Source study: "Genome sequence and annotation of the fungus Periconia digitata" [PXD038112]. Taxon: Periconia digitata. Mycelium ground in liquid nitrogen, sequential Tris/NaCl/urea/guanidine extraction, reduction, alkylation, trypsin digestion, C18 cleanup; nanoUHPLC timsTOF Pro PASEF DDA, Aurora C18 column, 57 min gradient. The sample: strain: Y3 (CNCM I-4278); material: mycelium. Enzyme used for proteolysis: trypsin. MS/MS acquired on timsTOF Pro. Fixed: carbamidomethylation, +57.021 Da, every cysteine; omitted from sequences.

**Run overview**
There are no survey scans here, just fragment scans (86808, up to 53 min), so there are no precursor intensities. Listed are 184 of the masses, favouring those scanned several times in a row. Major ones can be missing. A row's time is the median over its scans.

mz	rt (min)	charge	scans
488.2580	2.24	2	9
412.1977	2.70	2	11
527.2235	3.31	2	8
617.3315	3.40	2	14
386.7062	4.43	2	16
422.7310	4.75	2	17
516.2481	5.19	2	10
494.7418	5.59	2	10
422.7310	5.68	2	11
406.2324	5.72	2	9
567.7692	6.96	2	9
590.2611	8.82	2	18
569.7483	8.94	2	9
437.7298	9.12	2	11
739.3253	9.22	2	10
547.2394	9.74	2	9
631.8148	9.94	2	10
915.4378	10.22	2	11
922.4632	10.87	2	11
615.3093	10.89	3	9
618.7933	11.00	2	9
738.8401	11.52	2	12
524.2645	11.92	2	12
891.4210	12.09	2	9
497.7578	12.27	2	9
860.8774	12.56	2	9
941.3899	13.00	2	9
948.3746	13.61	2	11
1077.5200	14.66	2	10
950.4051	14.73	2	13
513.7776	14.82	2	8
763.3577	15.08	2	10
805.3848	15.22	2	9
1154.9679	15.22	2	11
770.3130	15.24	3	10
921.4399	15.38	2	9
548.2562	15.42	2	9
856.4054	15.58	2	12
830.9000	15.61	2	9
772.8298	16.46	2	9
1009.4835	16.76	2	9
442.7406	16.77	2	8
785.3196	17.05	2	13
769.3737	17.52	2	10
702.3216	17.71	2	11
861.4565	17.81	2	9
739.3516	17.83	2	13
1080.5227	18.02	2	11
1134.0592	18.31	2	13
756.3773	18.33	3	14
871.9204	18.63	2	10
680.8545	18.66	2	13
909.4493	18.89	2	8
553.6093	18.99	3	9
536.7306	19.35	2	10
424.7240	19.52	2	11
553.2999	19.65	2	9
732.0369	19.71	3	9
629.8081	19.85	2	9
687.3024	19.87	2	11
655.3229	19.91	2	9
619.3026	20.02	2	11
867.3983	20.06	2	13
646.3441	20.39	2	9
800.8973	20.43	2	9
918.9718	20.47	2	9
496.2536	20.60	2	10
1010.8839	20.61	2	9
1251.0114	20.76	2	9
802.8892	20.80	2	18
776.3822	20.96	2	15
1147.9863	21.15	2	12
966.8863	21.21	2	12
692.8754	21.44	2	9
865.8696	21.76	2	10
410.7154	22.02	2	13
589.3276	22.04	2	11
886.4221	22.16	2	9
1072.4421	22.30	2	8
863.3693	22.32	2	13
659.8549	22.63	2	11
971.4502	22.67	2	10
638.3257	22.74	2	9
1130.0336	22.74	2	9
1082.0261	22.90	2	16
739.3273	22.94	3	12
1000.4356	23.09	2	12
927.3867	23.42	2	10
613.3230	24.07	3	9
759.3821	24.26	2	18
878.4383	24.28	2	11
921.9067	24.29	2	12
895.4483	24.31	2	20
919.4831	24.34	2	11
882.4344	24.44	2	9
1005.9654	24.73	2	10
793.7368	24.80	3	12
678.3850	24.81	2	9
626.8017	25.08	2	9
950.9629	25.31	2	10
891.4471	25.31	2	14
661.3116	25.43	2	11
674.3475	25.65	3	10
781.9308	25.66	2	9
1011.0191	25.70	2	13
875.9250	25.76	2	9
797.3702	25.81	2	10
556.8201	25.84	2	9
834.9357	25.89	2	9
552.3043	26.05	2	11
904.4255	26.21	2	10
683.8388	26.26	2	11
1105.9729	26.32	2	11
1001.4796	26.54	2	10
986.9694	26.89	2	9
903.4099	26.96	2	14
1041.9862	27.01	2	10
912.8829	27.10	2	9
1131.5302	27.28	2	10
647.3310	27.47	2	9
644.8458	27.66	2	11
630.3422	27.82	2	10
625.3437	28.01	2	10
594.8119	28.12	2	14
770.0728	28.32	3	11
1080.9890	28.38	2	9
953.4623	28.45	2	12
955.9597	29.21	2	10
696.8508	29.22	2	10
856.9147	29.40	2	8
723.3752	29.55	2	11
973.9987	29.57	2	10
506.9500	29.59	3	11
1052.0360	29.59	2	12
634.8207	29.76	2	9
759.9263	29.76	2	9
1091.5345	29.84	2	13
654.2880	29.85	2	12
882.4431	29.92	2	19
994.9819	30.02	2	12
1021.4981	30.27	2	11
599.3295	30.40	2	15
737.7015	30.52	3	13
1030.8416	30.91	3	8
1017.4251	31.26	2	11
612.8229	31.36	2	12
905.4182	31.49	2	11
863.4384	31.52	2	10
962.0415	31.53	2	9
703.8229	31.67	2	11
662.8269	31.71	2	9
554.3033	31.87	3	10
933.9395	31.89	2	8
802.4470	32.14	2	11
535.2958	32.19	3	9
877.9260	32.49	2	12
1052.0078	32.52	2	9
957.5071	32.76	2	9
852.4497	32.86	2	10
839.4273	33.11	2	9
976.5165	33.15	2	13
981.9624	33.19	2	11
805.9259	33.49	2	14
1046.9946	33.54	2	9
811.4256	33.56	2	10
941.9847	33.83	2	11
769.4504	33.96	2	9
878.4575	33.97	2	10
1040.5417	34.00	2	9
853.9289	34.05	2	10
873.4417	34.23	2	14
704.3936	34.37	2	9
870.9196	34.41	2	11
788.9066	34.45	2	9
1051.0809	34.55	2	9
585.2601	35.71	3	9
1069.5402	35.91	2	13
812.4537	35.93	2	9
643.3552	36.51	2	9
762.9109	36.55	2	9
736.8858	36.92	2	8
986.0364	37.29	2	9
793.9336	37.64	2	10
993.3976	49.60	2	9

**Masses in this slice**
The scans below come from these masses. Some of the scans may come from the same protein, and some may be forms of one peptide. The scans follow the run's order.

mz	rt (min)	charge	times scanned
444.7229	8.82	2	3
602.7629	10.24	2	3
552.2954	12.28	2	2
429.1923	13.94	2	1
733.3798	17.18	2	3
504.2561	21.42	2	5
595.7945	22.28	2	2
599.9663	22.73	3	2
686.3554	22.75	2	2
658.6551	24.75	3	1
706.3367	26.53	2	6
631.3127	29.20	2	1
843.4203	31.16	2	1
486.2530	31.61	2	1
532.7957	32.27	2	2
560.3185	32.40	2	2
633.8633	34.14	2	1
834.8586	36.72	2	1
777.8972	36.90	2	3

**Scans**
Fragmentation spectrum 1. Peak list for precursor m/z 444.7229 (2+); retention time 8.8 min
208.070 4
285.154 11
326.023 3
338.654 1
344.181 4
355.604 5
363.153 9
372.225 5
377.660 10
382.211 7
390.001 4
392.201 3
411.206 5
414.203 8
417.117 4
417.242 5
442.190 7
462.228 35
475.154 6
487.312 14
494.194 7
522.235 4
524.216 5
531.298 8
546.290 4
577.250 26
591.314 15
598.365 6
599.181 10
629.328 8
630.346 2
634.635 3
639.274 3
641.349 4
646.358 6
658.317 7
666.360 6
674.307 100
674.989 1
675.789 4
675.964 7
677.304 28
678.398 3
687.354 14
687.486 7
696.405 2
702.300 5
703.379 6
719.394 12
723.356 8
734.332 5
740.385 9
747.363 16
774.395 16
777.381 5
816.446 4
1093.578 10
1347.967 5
Best hit: not identified

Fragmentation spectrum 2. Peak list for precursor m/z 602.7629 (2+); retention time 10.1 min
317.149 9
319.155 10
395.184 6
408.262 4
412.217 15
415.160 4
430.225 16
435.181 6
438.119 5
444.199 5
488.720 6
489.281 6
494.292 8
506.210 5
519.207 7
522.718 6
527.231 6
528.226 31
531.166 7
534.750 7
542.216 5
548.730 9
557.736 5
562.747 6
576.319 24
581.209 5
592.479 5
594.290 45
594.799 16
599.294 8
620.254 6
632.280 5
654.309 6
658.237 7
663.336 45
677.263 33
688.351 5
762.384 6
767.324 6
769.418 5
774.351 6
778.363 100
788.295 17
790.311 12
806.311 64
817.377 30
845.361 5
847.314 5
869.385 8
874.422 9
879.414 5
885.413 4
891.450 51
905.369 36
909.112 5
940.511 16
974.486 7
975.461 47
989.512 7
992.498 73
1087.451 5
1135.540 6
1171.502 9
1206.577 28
Best hit: GELVEGNDDEK (secure, 99%)
From: DNA-directed RNA polymerases I and III subunit RPAC2 (PDIGIT_LOCUS7002, A0A9W4XMI6)
Explained peaks: {"444.199": "y8-H2O++", "506.210": "y4", "620.254": "y5", "677.263": "y6", "788.295": "y7-H2O", "806.311": "y7", "905.369": "y8"}

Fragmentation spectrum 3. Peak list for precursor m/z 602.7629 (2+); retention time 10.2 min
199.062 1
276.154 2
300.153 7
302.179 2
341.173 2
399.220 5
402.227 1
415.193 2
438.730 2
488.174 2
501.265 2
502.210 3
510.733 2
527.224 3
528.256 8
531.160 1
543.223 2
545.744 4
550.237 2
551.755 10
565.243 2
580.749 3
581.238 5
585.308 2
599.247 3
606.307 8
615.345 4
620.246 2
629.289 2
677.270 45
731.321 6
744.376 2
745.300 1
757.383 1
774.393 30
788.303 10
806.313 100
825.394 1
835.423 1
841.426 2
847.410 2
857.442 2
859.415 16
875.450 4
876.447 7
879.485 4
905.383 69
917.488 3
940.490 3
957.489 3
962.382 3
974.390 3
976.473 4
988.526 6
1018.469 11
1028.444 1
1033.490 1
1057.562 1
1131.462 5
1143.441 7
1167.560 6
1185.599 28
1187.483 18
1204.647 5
The same precursor as scan 2 and at about the same time. Recurring here: that scan's y5, y6, y7 and y8.
Best hit: GELVEGNDDEK (secure, 99%)
From: DNA-directed RNA polymerases I and III subunit RPAC2 (PDIGIT_LOCUS7002, A0A9W4XMI6)
Explained peaks: {"276.154": "y2", "300.153": "b3", "399.220": "b4", "528.256": "b5", "565.243": "y10-H2O++", "620.246": "y5", "677.270": "y6", "788.303": "y7-H2O", "806.313": "y7", "905.383": "y8", "1018.469": "y9"}

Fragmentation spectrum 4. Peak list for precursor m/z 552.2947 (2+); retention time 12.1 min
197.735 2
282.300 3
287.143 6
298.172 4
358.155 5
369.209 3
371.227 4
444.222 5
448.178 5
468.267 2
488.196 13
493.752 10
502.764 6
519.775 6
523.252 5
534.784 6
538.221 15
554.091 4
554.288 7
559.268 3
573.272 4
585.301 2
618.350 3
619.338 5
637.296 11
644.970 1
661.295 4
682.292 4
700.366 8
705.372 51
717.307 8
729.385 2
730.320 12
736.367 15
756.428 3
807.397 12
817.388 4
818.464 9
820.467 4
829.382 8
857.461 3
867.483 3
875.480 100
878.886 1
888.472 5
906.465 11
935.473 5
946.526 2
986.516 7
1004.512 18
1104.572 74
Best hit: none found

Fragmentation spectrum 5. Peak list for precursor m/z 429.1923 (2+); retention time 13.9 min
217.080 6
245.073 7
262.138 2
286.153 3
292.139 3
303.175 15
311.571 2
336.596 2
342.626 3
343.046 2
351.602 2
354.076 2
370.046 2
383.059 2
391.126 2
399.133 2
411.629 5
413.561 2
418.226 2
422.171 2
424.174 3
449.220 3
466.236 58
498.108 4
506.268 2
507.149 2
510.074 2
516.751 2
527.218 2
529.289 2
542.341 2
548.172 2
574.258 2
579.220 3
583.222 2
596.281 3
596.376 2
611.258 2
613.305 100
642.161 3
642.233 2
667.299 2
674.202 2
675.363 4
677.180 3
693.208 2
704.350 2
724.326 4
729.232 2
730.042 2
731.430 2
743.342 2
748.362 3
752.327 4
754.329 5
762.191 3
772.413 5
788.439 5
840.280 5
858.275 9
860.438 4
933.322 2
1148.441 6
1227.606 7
Best hit: DEFYAGR (probable, 90%)
From: DNA-directed RNA polymerases I and III subunit RPAC2 (PDIGIT_LOCUS7002, A0A9W4XMI6)
Explained peaks: {"217.080": "a2", "245.073": "b2", "286.153": "y3-NH3", "303.175": "y3", "449.220": "y4-NH3", "466.236": "y4", "596.281": "y5-NH3", "613.305": "y5"}

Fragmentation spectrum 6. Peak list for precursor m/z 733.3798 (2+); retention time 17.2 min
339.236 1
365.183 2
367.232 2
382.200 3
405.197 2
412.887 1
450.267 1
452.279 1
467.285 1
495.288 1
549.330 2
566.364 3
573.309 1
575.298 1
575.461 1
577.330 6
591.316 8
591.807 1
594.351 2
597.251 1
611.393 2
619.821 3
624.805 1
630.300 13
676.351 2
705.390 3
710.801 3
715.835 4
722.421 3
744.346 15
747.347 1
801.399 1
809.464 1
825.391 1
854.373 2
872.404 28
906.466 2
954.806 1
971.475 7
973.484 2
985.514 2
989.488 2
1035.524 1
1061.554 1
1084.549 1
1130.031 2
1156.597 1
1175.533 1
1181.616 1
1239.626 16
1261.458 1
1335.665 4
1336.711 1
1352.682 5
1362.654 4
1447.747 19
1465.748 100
Best hit: LNGPLVQNPQEEK (secure, 99%)
From: Chromatin modification-related protein (PDIGIT_LOCUS7735, A0A9W4XRB5)
Explained peaks: {"365.183": "b4-NH3", "367.232": "internal GPLV", "382.200": "b4", "405.197": "y3", "495.288": "b5", "566.364": "a6", "577.330": "b6-NH3", "591.316": "y10++", "594.351": "b6", "619.821": "y11++", "630.300": "y5", "705.390": "b7-NH3", "722.421": "b7", "744.346": "y6", "872.404": "y7", "971.475": "y8", "1061.554": "b10", "1084.549": "y9", "1181.616": "y10", "1335.665": "y12-NH3", "1352.682": "y12", "1465.748": "prec"}

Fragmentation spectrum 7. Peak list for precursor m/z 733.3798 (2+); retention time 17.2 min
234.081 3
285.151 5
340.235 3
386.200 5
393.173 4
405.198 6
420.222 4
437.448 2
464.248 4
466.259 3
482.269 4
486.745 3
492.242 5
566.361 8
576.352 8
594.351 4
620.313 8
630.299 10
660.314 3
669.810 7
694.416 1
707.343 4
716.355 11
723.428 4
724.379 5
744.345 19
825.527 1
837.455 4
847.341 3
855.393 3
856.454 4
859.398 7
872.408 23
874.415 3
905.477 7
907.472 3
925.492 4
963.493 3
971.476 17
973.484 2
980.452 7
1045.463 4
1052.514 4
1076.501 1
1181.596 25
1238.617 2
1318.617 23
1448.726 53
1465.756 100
The same precursor as scan 6 and at about the same time. Recurring here: that scan's b6, y5, y6 and y10.
Best hit: LNGPLVQNPQEEK (secure, 99%)
From: Chromatin modification-related protein (PDIGIT_LOCUS7735, A0A9W4XRB5)
Explained peaks: {"285.151": "b3", "566.361": "a6", "594.351": "b6", "630.299": "y5", "744.345": "y6", "1181.596": "y10", "1238.617": "y11"}

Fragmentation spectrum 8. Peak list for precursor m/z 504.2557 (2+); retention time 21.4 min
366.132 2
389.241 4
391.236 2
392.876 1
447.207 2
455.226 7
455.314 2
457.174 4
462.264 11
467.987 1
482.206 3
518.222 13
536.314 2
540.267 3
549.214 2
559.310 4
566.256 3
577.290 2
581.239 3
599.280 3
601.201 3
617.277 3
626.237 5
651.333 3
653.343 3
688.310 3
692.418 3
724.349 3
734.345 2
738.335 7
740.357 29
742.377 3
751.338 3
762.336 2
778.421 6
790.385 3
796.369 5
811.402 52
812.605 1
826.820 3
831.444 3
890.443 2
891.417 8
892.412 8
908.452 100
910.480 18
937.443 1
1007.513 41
Best hit: VPAYDAPFK (secure, 99%)
From: Peptidase M16 C-terminal domain-containing protein (PDIGIT_LOCUS14768, A0A9W4XRH9)
Explained peaks: {"391.236": "y3", "462.264": "y4", "518.222": "internal PAYDA", "577.290": "y5", "599.280": "b6-H2O", "740.357": "y6", "811.402": "y7", "890.443": "y8-H2O", "891.417": "y8-NH3", "908.452": "y8", "1007.513": "prec"}

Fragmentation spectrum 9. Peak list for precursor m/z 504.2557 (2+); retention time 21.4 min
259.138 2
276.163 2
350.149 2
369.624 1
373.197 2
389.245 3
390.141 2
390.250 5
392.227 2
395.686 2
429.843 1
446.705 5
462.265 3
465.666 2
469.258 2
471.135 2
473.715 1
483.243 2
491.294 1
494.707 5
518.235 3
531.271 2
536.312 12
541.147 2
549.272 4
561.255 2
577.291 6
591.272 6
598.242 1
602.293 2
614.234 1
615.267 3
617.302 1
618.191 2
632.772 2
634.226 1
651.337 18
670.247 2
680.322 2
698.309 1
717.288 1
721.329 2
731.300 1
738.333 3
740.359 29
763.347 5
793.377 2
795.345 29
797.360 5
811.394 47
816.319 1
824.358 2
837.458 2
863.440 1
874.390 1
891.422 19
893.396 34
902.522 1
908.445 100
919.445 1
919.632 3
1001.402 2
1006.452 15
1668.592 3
Same precursor as scan 8 and at about the same time. Shared peaks include scan 8's y4, y5, y6, y7 and y8.
Best hit: VPAYDAPFK (secure, 99%)
From: Peptidase M16 C-terminal domain-containing protein (PDIGIT_LOCUS14768, A0A9W4XRH9)
Explained peaks: {"462.265": "y4", "577.291": "y5", "617.302": "b6", "740.359": "y6", "793.377": "y7-H2O", "811.394": "y7", "891.422": "y8-NH3", "908.445": "y8"}

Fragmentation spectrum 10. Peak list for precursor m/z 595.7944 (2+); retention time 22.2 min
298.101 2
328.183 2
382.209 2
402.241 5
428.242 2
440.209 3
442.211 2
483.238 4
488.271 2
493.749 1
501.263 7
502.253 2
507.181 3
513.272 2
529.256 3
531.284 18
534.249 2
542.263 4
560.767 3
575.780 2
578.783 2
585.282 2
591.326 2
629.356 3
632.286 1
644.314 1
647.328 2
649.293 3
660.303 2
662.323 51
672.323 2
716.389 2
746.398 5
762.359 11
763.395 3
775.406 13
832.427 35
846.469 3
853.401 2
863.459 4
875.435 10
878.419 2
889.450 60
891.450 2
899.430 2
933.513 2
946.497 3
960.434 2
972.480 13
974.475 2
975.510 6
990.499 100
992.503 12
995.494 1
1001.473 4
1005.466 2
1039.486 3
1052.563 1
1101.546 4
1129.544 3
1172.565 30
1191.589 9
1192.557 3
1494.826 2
Best hit: AETGGLMENLR (secure, 99%)
From: Peptidase M16 C-terminal domain-containing protein (PDIGIT_LOCUS14768, A0A9W4XRH9)
Explained peaks: {"402.241": "y3", "501.263": "a6", "513.272": "y4-H2O", "529.256": "b6", "531.284": "y4", "644.314": "y5-H2O", "660.303": "b7", "662.323": "y5", "775.406": "y6", "832.427": "y7", "889.450": "y8", "972.480": "y9-H2O", "990.499": "y9"}

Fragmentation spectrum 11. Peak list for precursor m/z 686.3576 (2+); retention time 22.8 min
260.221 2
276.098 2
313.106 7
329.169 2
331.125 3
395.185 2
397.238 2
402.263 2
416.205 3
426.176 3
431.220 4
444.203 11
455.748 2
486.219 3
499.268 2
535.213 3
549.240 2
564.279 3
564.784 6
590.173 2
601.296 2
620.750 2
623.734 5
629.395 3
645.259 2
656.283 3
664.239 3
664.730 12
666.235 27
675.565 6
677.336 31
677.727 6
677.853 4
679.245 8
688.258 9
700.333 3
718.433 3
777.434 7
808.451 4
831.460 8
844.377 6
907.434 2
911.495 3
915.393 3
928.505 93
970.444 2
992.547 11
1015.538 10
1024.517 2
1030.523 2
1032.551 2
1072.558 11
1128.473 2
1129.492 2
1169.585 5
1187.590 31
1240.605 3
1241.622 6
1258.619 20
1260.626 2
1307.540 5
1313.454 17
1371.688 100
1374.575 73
Best hit: IADGSPDSINAALK (secure, 99%)
From: FAD-binding domain-containing protein (PDIGIT_LOCUS7827, A0A9W4XJZ8)
Explained peaks: {"331.125": "internal ADGS", "444.203": "b5", "455.748": "y9-H2O++", "499.268": "y10-H2O++", "629.395": "y6", "656.283": "b7", "831.460": "y8", "928.505": "y9", "970.444": "b10", "1015.538": "y10", "1072.558": "y11", "1169.585": "y12-H2O", "1187.590": "y12", "1240.605": "y13-H2O", "1258.619": "y13"}

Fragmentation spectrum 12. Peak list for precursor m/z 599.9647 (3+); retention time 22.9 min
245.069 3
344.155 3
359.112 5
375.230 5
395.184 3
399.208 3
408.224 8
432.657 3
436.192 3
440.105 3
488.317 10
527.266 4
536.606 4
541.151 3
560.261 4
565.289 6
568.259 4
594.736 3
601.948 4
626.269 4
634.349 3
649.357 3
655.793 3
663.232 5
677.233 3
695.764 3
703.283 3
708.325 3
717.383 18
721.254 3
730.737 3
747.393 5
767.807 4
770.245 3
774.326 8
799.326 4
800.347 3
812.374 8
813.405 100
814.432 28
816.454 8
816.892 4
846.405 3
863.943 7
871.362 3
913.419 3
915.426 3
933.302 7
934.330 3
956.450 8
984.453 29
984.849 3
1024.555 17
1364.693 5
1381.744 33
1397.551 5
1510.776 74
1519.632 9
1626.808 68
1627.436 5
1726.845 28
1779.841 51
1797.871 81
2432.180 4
Best hit: ATDENDKPIPNDILSR (secure, 99%)
From: Peptidase M16 C-terminal domain-containing protein (PDIGIT_LOCUS14768, A0A9W4XRH9)
Explained peaks: {"375.230": "y3", "399.208": "y7-NH3++", "436.192": "b8++", "488.317": "y4", "634.349": "y11++", "655.793": "b12++", "717.383": "y6", "747.393": "y13-NH3++", "774.326": "b7", "813.405": "y14++", "814.432": "y7", "863.943": "y15++", "871.362": "b8", "984.453": "b9", "1024.555": "y9", "1364.693": "y12-NH3", "1381.744": "y12", "1510.776": "y13", "1726.845": "y15"}

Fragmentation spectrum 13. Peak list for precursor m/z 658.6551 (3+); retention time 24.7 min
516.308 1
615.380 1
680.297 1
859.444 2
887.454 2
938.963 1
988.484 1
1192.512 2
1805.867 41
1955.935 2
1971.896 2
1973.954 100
Best hit: PAPPQHMQVEDEVIIDR (probable, 90%)
From: DNA-directed RNA polymerases I and III subunit RPAC2 (PDIGIT_LOCUS7002, A0A9W4XMI6)
Explained peaks: {"516.308": "y4", "615.380": "y5", "680.297": "b12++", "859.444": "y7", "938.963": "y16++", "988.484": "y8", "1805.867": "y15", "1973.954": "prec"}

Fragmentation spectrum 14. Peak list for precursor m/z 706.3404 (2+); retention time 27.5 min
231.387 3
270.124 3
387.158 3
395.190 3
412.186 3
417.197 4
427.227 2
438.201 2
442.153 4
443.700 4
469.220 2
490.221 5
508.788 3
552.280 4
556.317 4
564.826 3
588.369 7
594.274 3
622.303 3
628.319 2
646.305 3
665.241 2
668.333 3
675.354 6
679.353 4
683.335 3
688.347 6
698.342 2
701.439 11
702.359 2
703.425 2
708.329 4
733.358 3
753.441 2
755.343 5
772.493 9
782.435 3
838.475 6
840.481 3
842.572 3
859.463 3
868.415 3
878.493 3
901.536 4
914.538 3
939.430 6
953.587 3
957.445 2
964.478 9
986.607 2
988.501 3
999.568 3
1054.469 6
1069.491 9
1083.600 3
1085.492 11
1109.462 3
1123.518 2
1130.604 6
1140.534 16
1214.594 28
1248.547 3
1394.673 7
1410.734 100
Best hit: ASLANSLYDGCLK (favoured, 70%)
From: FAD-binding domain-containing protein (PDIGIT_LOCUS7827, A0A9W4XJZ8), if the peptide is right
Explained peaks: {"469.220": "y8-H2O++", "755.343": "y6", "868.415": "y7", "1069.491": "y9", "1123.518": "y10-NH3", "1140.534": "y10", "1248.547": "b12-NH3"}

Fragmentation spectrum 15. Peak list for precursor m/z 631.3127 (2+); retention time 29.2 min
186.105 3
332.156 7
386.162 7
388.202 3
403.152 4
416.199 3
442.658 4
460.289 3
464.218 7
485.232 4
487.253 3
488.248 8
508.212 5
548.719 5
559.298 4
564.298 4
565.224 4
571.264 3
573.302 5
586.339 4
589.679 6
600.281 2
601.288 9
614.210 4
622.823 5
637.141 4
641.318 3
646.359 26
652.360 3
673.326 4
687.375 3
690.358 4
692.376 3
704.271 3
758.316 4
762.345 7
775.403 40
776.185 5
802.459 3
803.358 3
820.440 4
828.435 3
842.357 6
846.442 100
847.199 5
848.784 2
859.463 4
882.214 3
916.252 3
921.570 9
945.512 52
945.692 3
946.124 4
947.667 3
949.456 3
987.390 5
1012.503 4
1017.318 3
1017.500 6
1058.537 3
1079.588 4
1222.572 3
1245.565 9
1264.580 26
Best hit: GGAMVAEWSVVR (probable, 90%)
From: alpha,alpha-trehalase (PDIGIT_LOCUS13126, A0A9W4UPX0)
Explained peaks: {"388.202": "y6++", "416.199": "b5", "460.289": "y4", "646.359": "y5", "775.403": "y6", "828.435": "y7-H2O", "846.442": "y7", "945.512": "y8", "1058.537": "y9-H2O"}

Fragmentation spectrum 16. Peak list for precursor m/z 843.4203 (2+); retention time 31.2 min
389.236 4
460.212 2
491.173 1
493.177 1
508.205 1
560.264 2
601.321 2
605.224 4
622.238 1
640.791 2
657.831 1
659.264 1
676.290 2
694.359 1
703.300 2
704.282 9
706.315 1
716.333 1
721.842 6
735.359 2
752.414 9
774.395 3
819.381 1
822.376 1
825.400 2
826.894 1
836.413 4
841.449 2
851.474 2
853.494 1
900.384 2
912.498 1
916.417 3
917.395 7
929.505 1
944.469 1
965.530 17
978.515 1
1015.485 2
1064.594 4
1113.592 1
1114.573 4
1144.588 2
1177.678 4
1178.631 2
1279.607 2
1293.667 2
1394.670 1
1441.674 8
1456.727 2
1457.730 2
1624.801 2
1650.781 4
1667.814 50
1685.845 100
Best hit: QTYDNVNVYTVLEK (secure, 99%)
From: DNA-directed RNA polymerases I and III subunit RPAC2 (PDIGIT_LOCUS7002, A0A9W4XMI6)
Explained peaks: {"389.236": "y3", "491.173": "b4-NH3", "508.205": "b4", "605.224": "b5-NH3", "622.238": "b5", "703.300": "b6-H2O", "704.282": "b6-NH3", "752.414": "y6", "851.474": "y7", "916.417": "b8-H2O", "917.395": "b8-NH3", "965.530": "y8", "1064.594": "y9", "1178.631": "y10", "1279.607": "b11-H2O", "1293.667": "y11", "1456.727": "y12", "1457.730": "y12 isotope"}

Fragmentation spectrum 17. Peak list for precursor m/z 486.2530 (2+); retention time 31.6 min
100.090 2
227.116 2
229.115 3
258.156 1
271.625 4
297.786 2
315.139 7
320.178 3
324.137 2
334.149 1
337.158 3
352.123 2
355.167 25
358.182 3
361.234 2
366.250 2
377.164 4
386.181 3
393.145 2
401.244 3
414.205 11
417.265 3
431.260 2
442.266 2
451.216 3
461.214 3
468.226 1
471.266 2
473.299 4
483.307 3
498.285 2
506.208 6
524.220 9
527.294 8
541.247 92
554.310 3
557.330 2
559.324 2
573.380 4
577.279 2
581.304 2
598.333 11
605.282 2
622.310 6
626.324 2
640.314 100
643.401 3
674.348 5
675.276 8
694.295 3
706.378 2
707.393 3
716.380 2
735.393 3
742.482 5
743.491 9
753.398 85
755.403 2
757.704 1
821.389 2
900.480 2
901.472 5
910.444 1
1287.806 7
Best hit: unidentified

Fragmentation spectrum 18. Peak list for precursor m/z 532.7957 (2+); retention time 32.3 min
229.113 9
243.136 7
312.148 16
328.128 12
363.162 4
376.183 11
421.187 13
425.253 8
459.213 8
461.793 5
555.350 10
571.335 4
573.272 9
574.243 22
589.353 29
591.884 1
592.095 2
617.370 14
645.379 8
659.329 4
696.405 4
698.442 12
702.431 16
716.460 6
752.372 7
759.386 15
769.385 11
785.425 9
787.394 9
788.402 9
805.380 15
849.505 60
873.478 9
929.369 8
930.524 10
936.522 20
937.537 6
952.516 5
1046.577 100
Best hit: QSFIDLTIK (favoured, 80%)
From: Peptidase M16 C-terminal domain-containing protein (PDIGIT_LOCUS14768, A0A9W4XRH9), if the peptide is right
Explained peaks: {"363.162": "b3", "376.183": "internal FID", "425.253": "y7++", "459.213": "b4-NH3", "571.335": "y5-H2O", "573.272": "b5-H2O", "574.243": "b5-NH3", "589.353": "y5", "702.431": "y6", "787.394": "b7-H2O", "788.402": "b7-H2O isotope", "849.505": "y7", "936.522": "y8"}

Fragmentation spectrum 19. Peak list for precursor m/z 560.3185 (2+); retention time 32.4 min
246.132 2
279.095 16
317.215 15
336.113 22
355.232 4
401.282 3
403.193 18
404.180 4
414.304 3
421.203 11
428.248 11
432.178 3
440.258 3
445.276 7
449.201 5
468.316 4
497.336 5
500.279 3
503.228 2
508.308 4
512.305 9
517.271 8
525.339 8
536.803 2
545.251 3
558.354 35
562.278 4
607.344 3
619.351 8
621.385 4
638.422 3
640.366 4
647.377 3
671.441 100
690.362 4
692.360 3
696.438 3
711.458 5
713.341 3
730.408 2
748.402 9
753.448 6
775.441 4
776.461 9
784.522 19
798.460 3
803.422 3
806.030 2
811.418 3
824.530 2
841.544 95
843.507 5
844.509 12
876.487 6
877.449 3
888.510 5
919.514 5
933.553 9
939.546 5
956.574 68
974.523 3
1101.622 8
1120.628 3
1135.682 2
Best hit: YDGILLQIGK (secure, 99%)
From: NADH:ubiquinone oxidoreductase intermediate-associated protein 30 domain-containing protein (PDIGIT_LOCUS530, A0A9W4U1J4)
Explained peaks: {"279.095": "b2", "317.215": "y3", "336.113": "b3", "355.232": "internal LLQ", "421.203": "a4", "428.248": "y4-NH3", "445.276": "y4", "449.201": "b4", "468.316": "internal ILLQ", "558.354": "y5", "562.278": "b5", "671.441": "y6", "784.522": "y7", "803.422": "b7", "824.530": "y8-NH3", "841.544": "y8", "939.546": "y9-NH3", "956.574": "y9"}

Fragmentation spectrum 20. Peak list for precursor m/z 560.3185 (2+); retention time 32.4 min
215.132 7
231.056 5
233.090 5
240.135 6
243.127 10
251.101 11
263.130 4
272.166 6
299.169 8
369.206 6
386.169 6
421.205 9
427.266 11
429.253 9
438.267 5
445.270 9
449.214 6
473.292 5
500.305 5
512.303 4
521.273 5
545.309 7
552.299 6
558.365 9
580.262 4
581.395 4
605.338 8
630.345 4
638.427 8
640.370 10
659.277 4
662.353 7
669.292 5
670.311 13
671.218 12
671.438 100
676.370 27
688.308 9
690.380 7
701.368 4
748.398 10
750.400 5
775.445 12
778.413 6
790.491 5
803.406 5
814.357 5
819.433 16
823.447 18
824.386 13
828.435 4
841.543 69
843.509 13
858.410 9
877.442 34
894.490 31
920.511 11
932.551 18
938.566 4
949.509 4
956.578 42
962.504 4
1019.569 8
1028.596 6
Same precursor as scan 19 and at about the same time. Shared peaks include that scan's y4, y5, y6, y8 and y9.
Best hit: YDGILLQIGK (secure, 99%)
From: NADH:ubiquinone oxidoreductase intermediate-associated protein 30 domain-containing protein (PDIGIT_LOCUS530, A0A9W4U1J4)
Explained peaks: {"251.101": "a2", "299.169": "internal QIG", "427.266": "y4-H2O", "445.270": "y4", "558.365": "y5", "671.438": "y6", "841.543": "y8", "938.566": "y9-H2O", "956.578": "y9"}

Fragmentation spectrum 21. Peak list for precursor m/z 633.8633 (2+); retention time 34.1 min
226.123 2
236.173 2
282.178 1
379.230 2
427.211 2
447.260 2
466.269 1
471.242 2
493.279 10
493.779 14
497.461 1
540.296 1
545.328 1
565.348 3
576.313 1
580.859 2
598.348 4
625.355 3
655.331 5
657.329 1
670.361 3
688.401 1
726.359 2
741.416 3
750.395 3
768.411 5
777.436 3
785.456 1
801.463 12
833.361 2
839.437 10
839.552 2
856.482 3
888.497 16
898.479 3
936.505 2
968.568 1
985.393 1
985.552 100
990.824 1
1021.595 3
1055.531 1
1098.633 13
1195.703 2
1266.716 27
Best hit: APIPSLELDLAK (secure, 99%)
From: Nucleoporin NUP188 (PDIGIT_LOCUS5755, A0A9W4UB01)
Explained peaks: {"282.178": "b3", "379.230": "b4", "466.269": "b5", "471.242": "internal LELD", "493.279": "y9++", "540.296": "internal PSLEL", "598.348": "y11++", "625.355": "prec-NH3++", "655.331": "internal PSLELD", "670.361": "y6-H2O", "688.401": "y6", "801.463": "y7", "888.497": "y8", "936.505": "b9", "985.552": "y9", "1098.633": "y10", "1195.703": "y11", "1266.716": "prec"}

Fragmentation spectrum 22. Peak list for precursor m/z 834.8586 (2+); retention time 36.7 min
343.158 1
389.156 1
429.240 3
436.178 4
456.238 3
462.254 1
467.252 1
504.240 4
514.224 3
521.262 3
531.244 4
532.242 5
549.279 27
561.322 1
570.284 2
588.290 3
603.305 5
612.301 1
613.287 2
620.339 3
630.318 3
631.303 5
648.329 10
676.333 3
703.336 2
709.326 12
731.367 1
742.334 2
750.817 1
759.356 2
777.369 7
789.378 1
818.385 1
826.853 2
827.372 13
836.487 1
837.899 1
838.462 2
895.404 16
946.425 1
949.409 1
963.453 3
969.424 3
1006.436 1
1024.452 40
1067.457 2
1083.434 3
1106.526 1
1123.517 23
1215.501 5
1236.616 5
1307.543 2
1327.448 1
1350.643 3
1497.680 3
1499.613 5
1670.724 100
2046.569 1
Best hit: GLGDLMDMCDVVSEK (favoured, 75%)
From: DNA-directed RNA polymerases I and III subunit RPAC2 (PDIGIT_LOCUS7002, A0A9W4XMI6), if the peptide is right
Explained peaks: {"343.158": "b4", "456.238": "b5", "462.254": "y4", "561.322": "y5", "818.385": "y7-H2O", "949.409": "y8-H2O"}

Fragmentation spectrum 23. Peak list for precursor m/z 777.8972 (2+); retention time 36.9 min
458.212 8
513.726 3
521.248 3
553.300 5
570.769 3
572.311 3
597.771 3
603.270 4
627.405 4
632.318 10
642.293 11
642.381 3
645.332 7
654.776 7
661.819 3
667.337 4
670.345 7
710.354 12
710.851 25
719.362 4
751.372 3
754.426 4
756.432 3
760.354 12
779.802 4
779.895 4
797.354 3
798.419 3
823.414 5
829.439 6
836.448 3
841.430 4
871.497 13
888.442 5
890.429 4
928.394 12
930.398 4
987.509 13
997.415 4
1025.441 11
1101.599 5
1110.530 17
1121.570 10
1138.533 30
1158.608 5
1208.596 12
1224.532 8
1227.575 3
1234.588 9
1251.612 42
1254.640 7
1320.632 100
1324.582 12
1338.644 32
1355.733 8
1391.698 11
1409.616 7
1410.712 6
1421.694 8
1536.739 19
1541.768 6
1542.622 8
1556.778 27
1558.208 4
Best hit: unassigned

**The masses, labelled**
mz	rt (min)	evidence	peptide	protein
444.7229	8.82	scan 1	no label	-
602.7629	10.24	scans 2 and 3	GELVEGNDDEK	DNA-directed RNA polymerases I and III subunit RPAC2 (A0A9W4XMI6)
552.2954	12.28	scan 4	no label	-
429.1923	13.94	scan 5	DEFYAGR	DNA-directed RNA polymerases I and III subunit RPAC2 (A0A9W4XMI6)
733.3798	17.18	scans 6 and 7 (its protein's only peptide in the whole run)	LNGPLVQNPQEEK	Chromatin modification-related protein (A0A9W4XRB5) (rests on one peptide)
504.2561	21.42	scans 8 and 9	VPAYDAPFK	Peptidase M16 C-terminal domain-containing protein (A0A9W4XRH9)
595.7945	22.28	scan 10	AETGGLMENLR	Peptidase M16 C-terminal domain-containing protein (A0A9W4XRH9)
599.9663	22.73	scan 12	ATDENDKPIPNDILSR	Peptidase M16 C-terminal domain-containing protein (A0A9W4XRH9)
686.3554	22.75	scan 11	IADGSPDSINAALK	FAD-binding domain-containing protein (A0A9W4XJZ8)
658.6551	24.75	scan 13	PAPPQHMQVEDEVIIDR	DNA-directed RNA polymerases I and III subunit RPAC2 (A0A9W4XMI6)
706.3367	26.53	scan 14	ASLANSLYDGCLK (uncertain)	FAD-binding domain-containing protein (A0A9W4XJZ8), if the peptide is right
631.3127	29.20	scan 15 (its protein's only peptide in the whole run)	GGAMVAEWSVVR	alpha,alpha-trehalase (A0A9W4UPX0) (rests on one peptide)
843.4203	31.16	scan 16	QTYDNVNVYTVLEK	DNA-directed RNA polymerases I and III subunit RPAC2 (A0A9W4XMI6)
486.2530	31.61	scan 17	no label	-
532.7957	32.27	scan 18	QSFIDLTIK (uncertain)	Peptidase M16 C-terminal domain-containing protein (A0A9W4XRH9), if the peptide is right
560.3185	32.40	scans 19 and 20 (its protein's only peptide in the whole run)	YDGILLQIGK	NADH:ubiquinone oxidoreductase intermediate-associated protein 30 domain-containing protein (A0A9W4U1J4) (rests on one peptide)
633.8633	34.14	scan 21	APIPSLELDLAK	Nucleoporin NUP188 (A0A9W4UB01)
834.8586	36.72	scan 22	GLGDLMDMCDVVSEK (uncertain)	DNA-directed RNA polymerases I and III subunit RPAC2 (A0A9W4XMI6), if the peptide is right
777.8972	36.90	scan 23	no label	-

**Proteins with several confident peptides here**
- Scans 2, 3, 5, 13 and 16: 4 peptides of DNA-directed RNA polymerases I and III subunit RPAC2 (PDIGIT_LOCUS7002, A0A9W4XMI6). These scans cover residues 2-29, 90-103 and 124-130 of its 141 residues. Scan 22 may belong here too.
- Scans 8, 9, 10 and 12: 3 peptides of Peptidase M16 C-terminal domain-containing protein (PDIGIT_LOCUS14768, A0A9W4XRH9). These scans cover residues 298-308, 356-364 and 610-625 of its 1157 residues. Scan 18 may belong here too.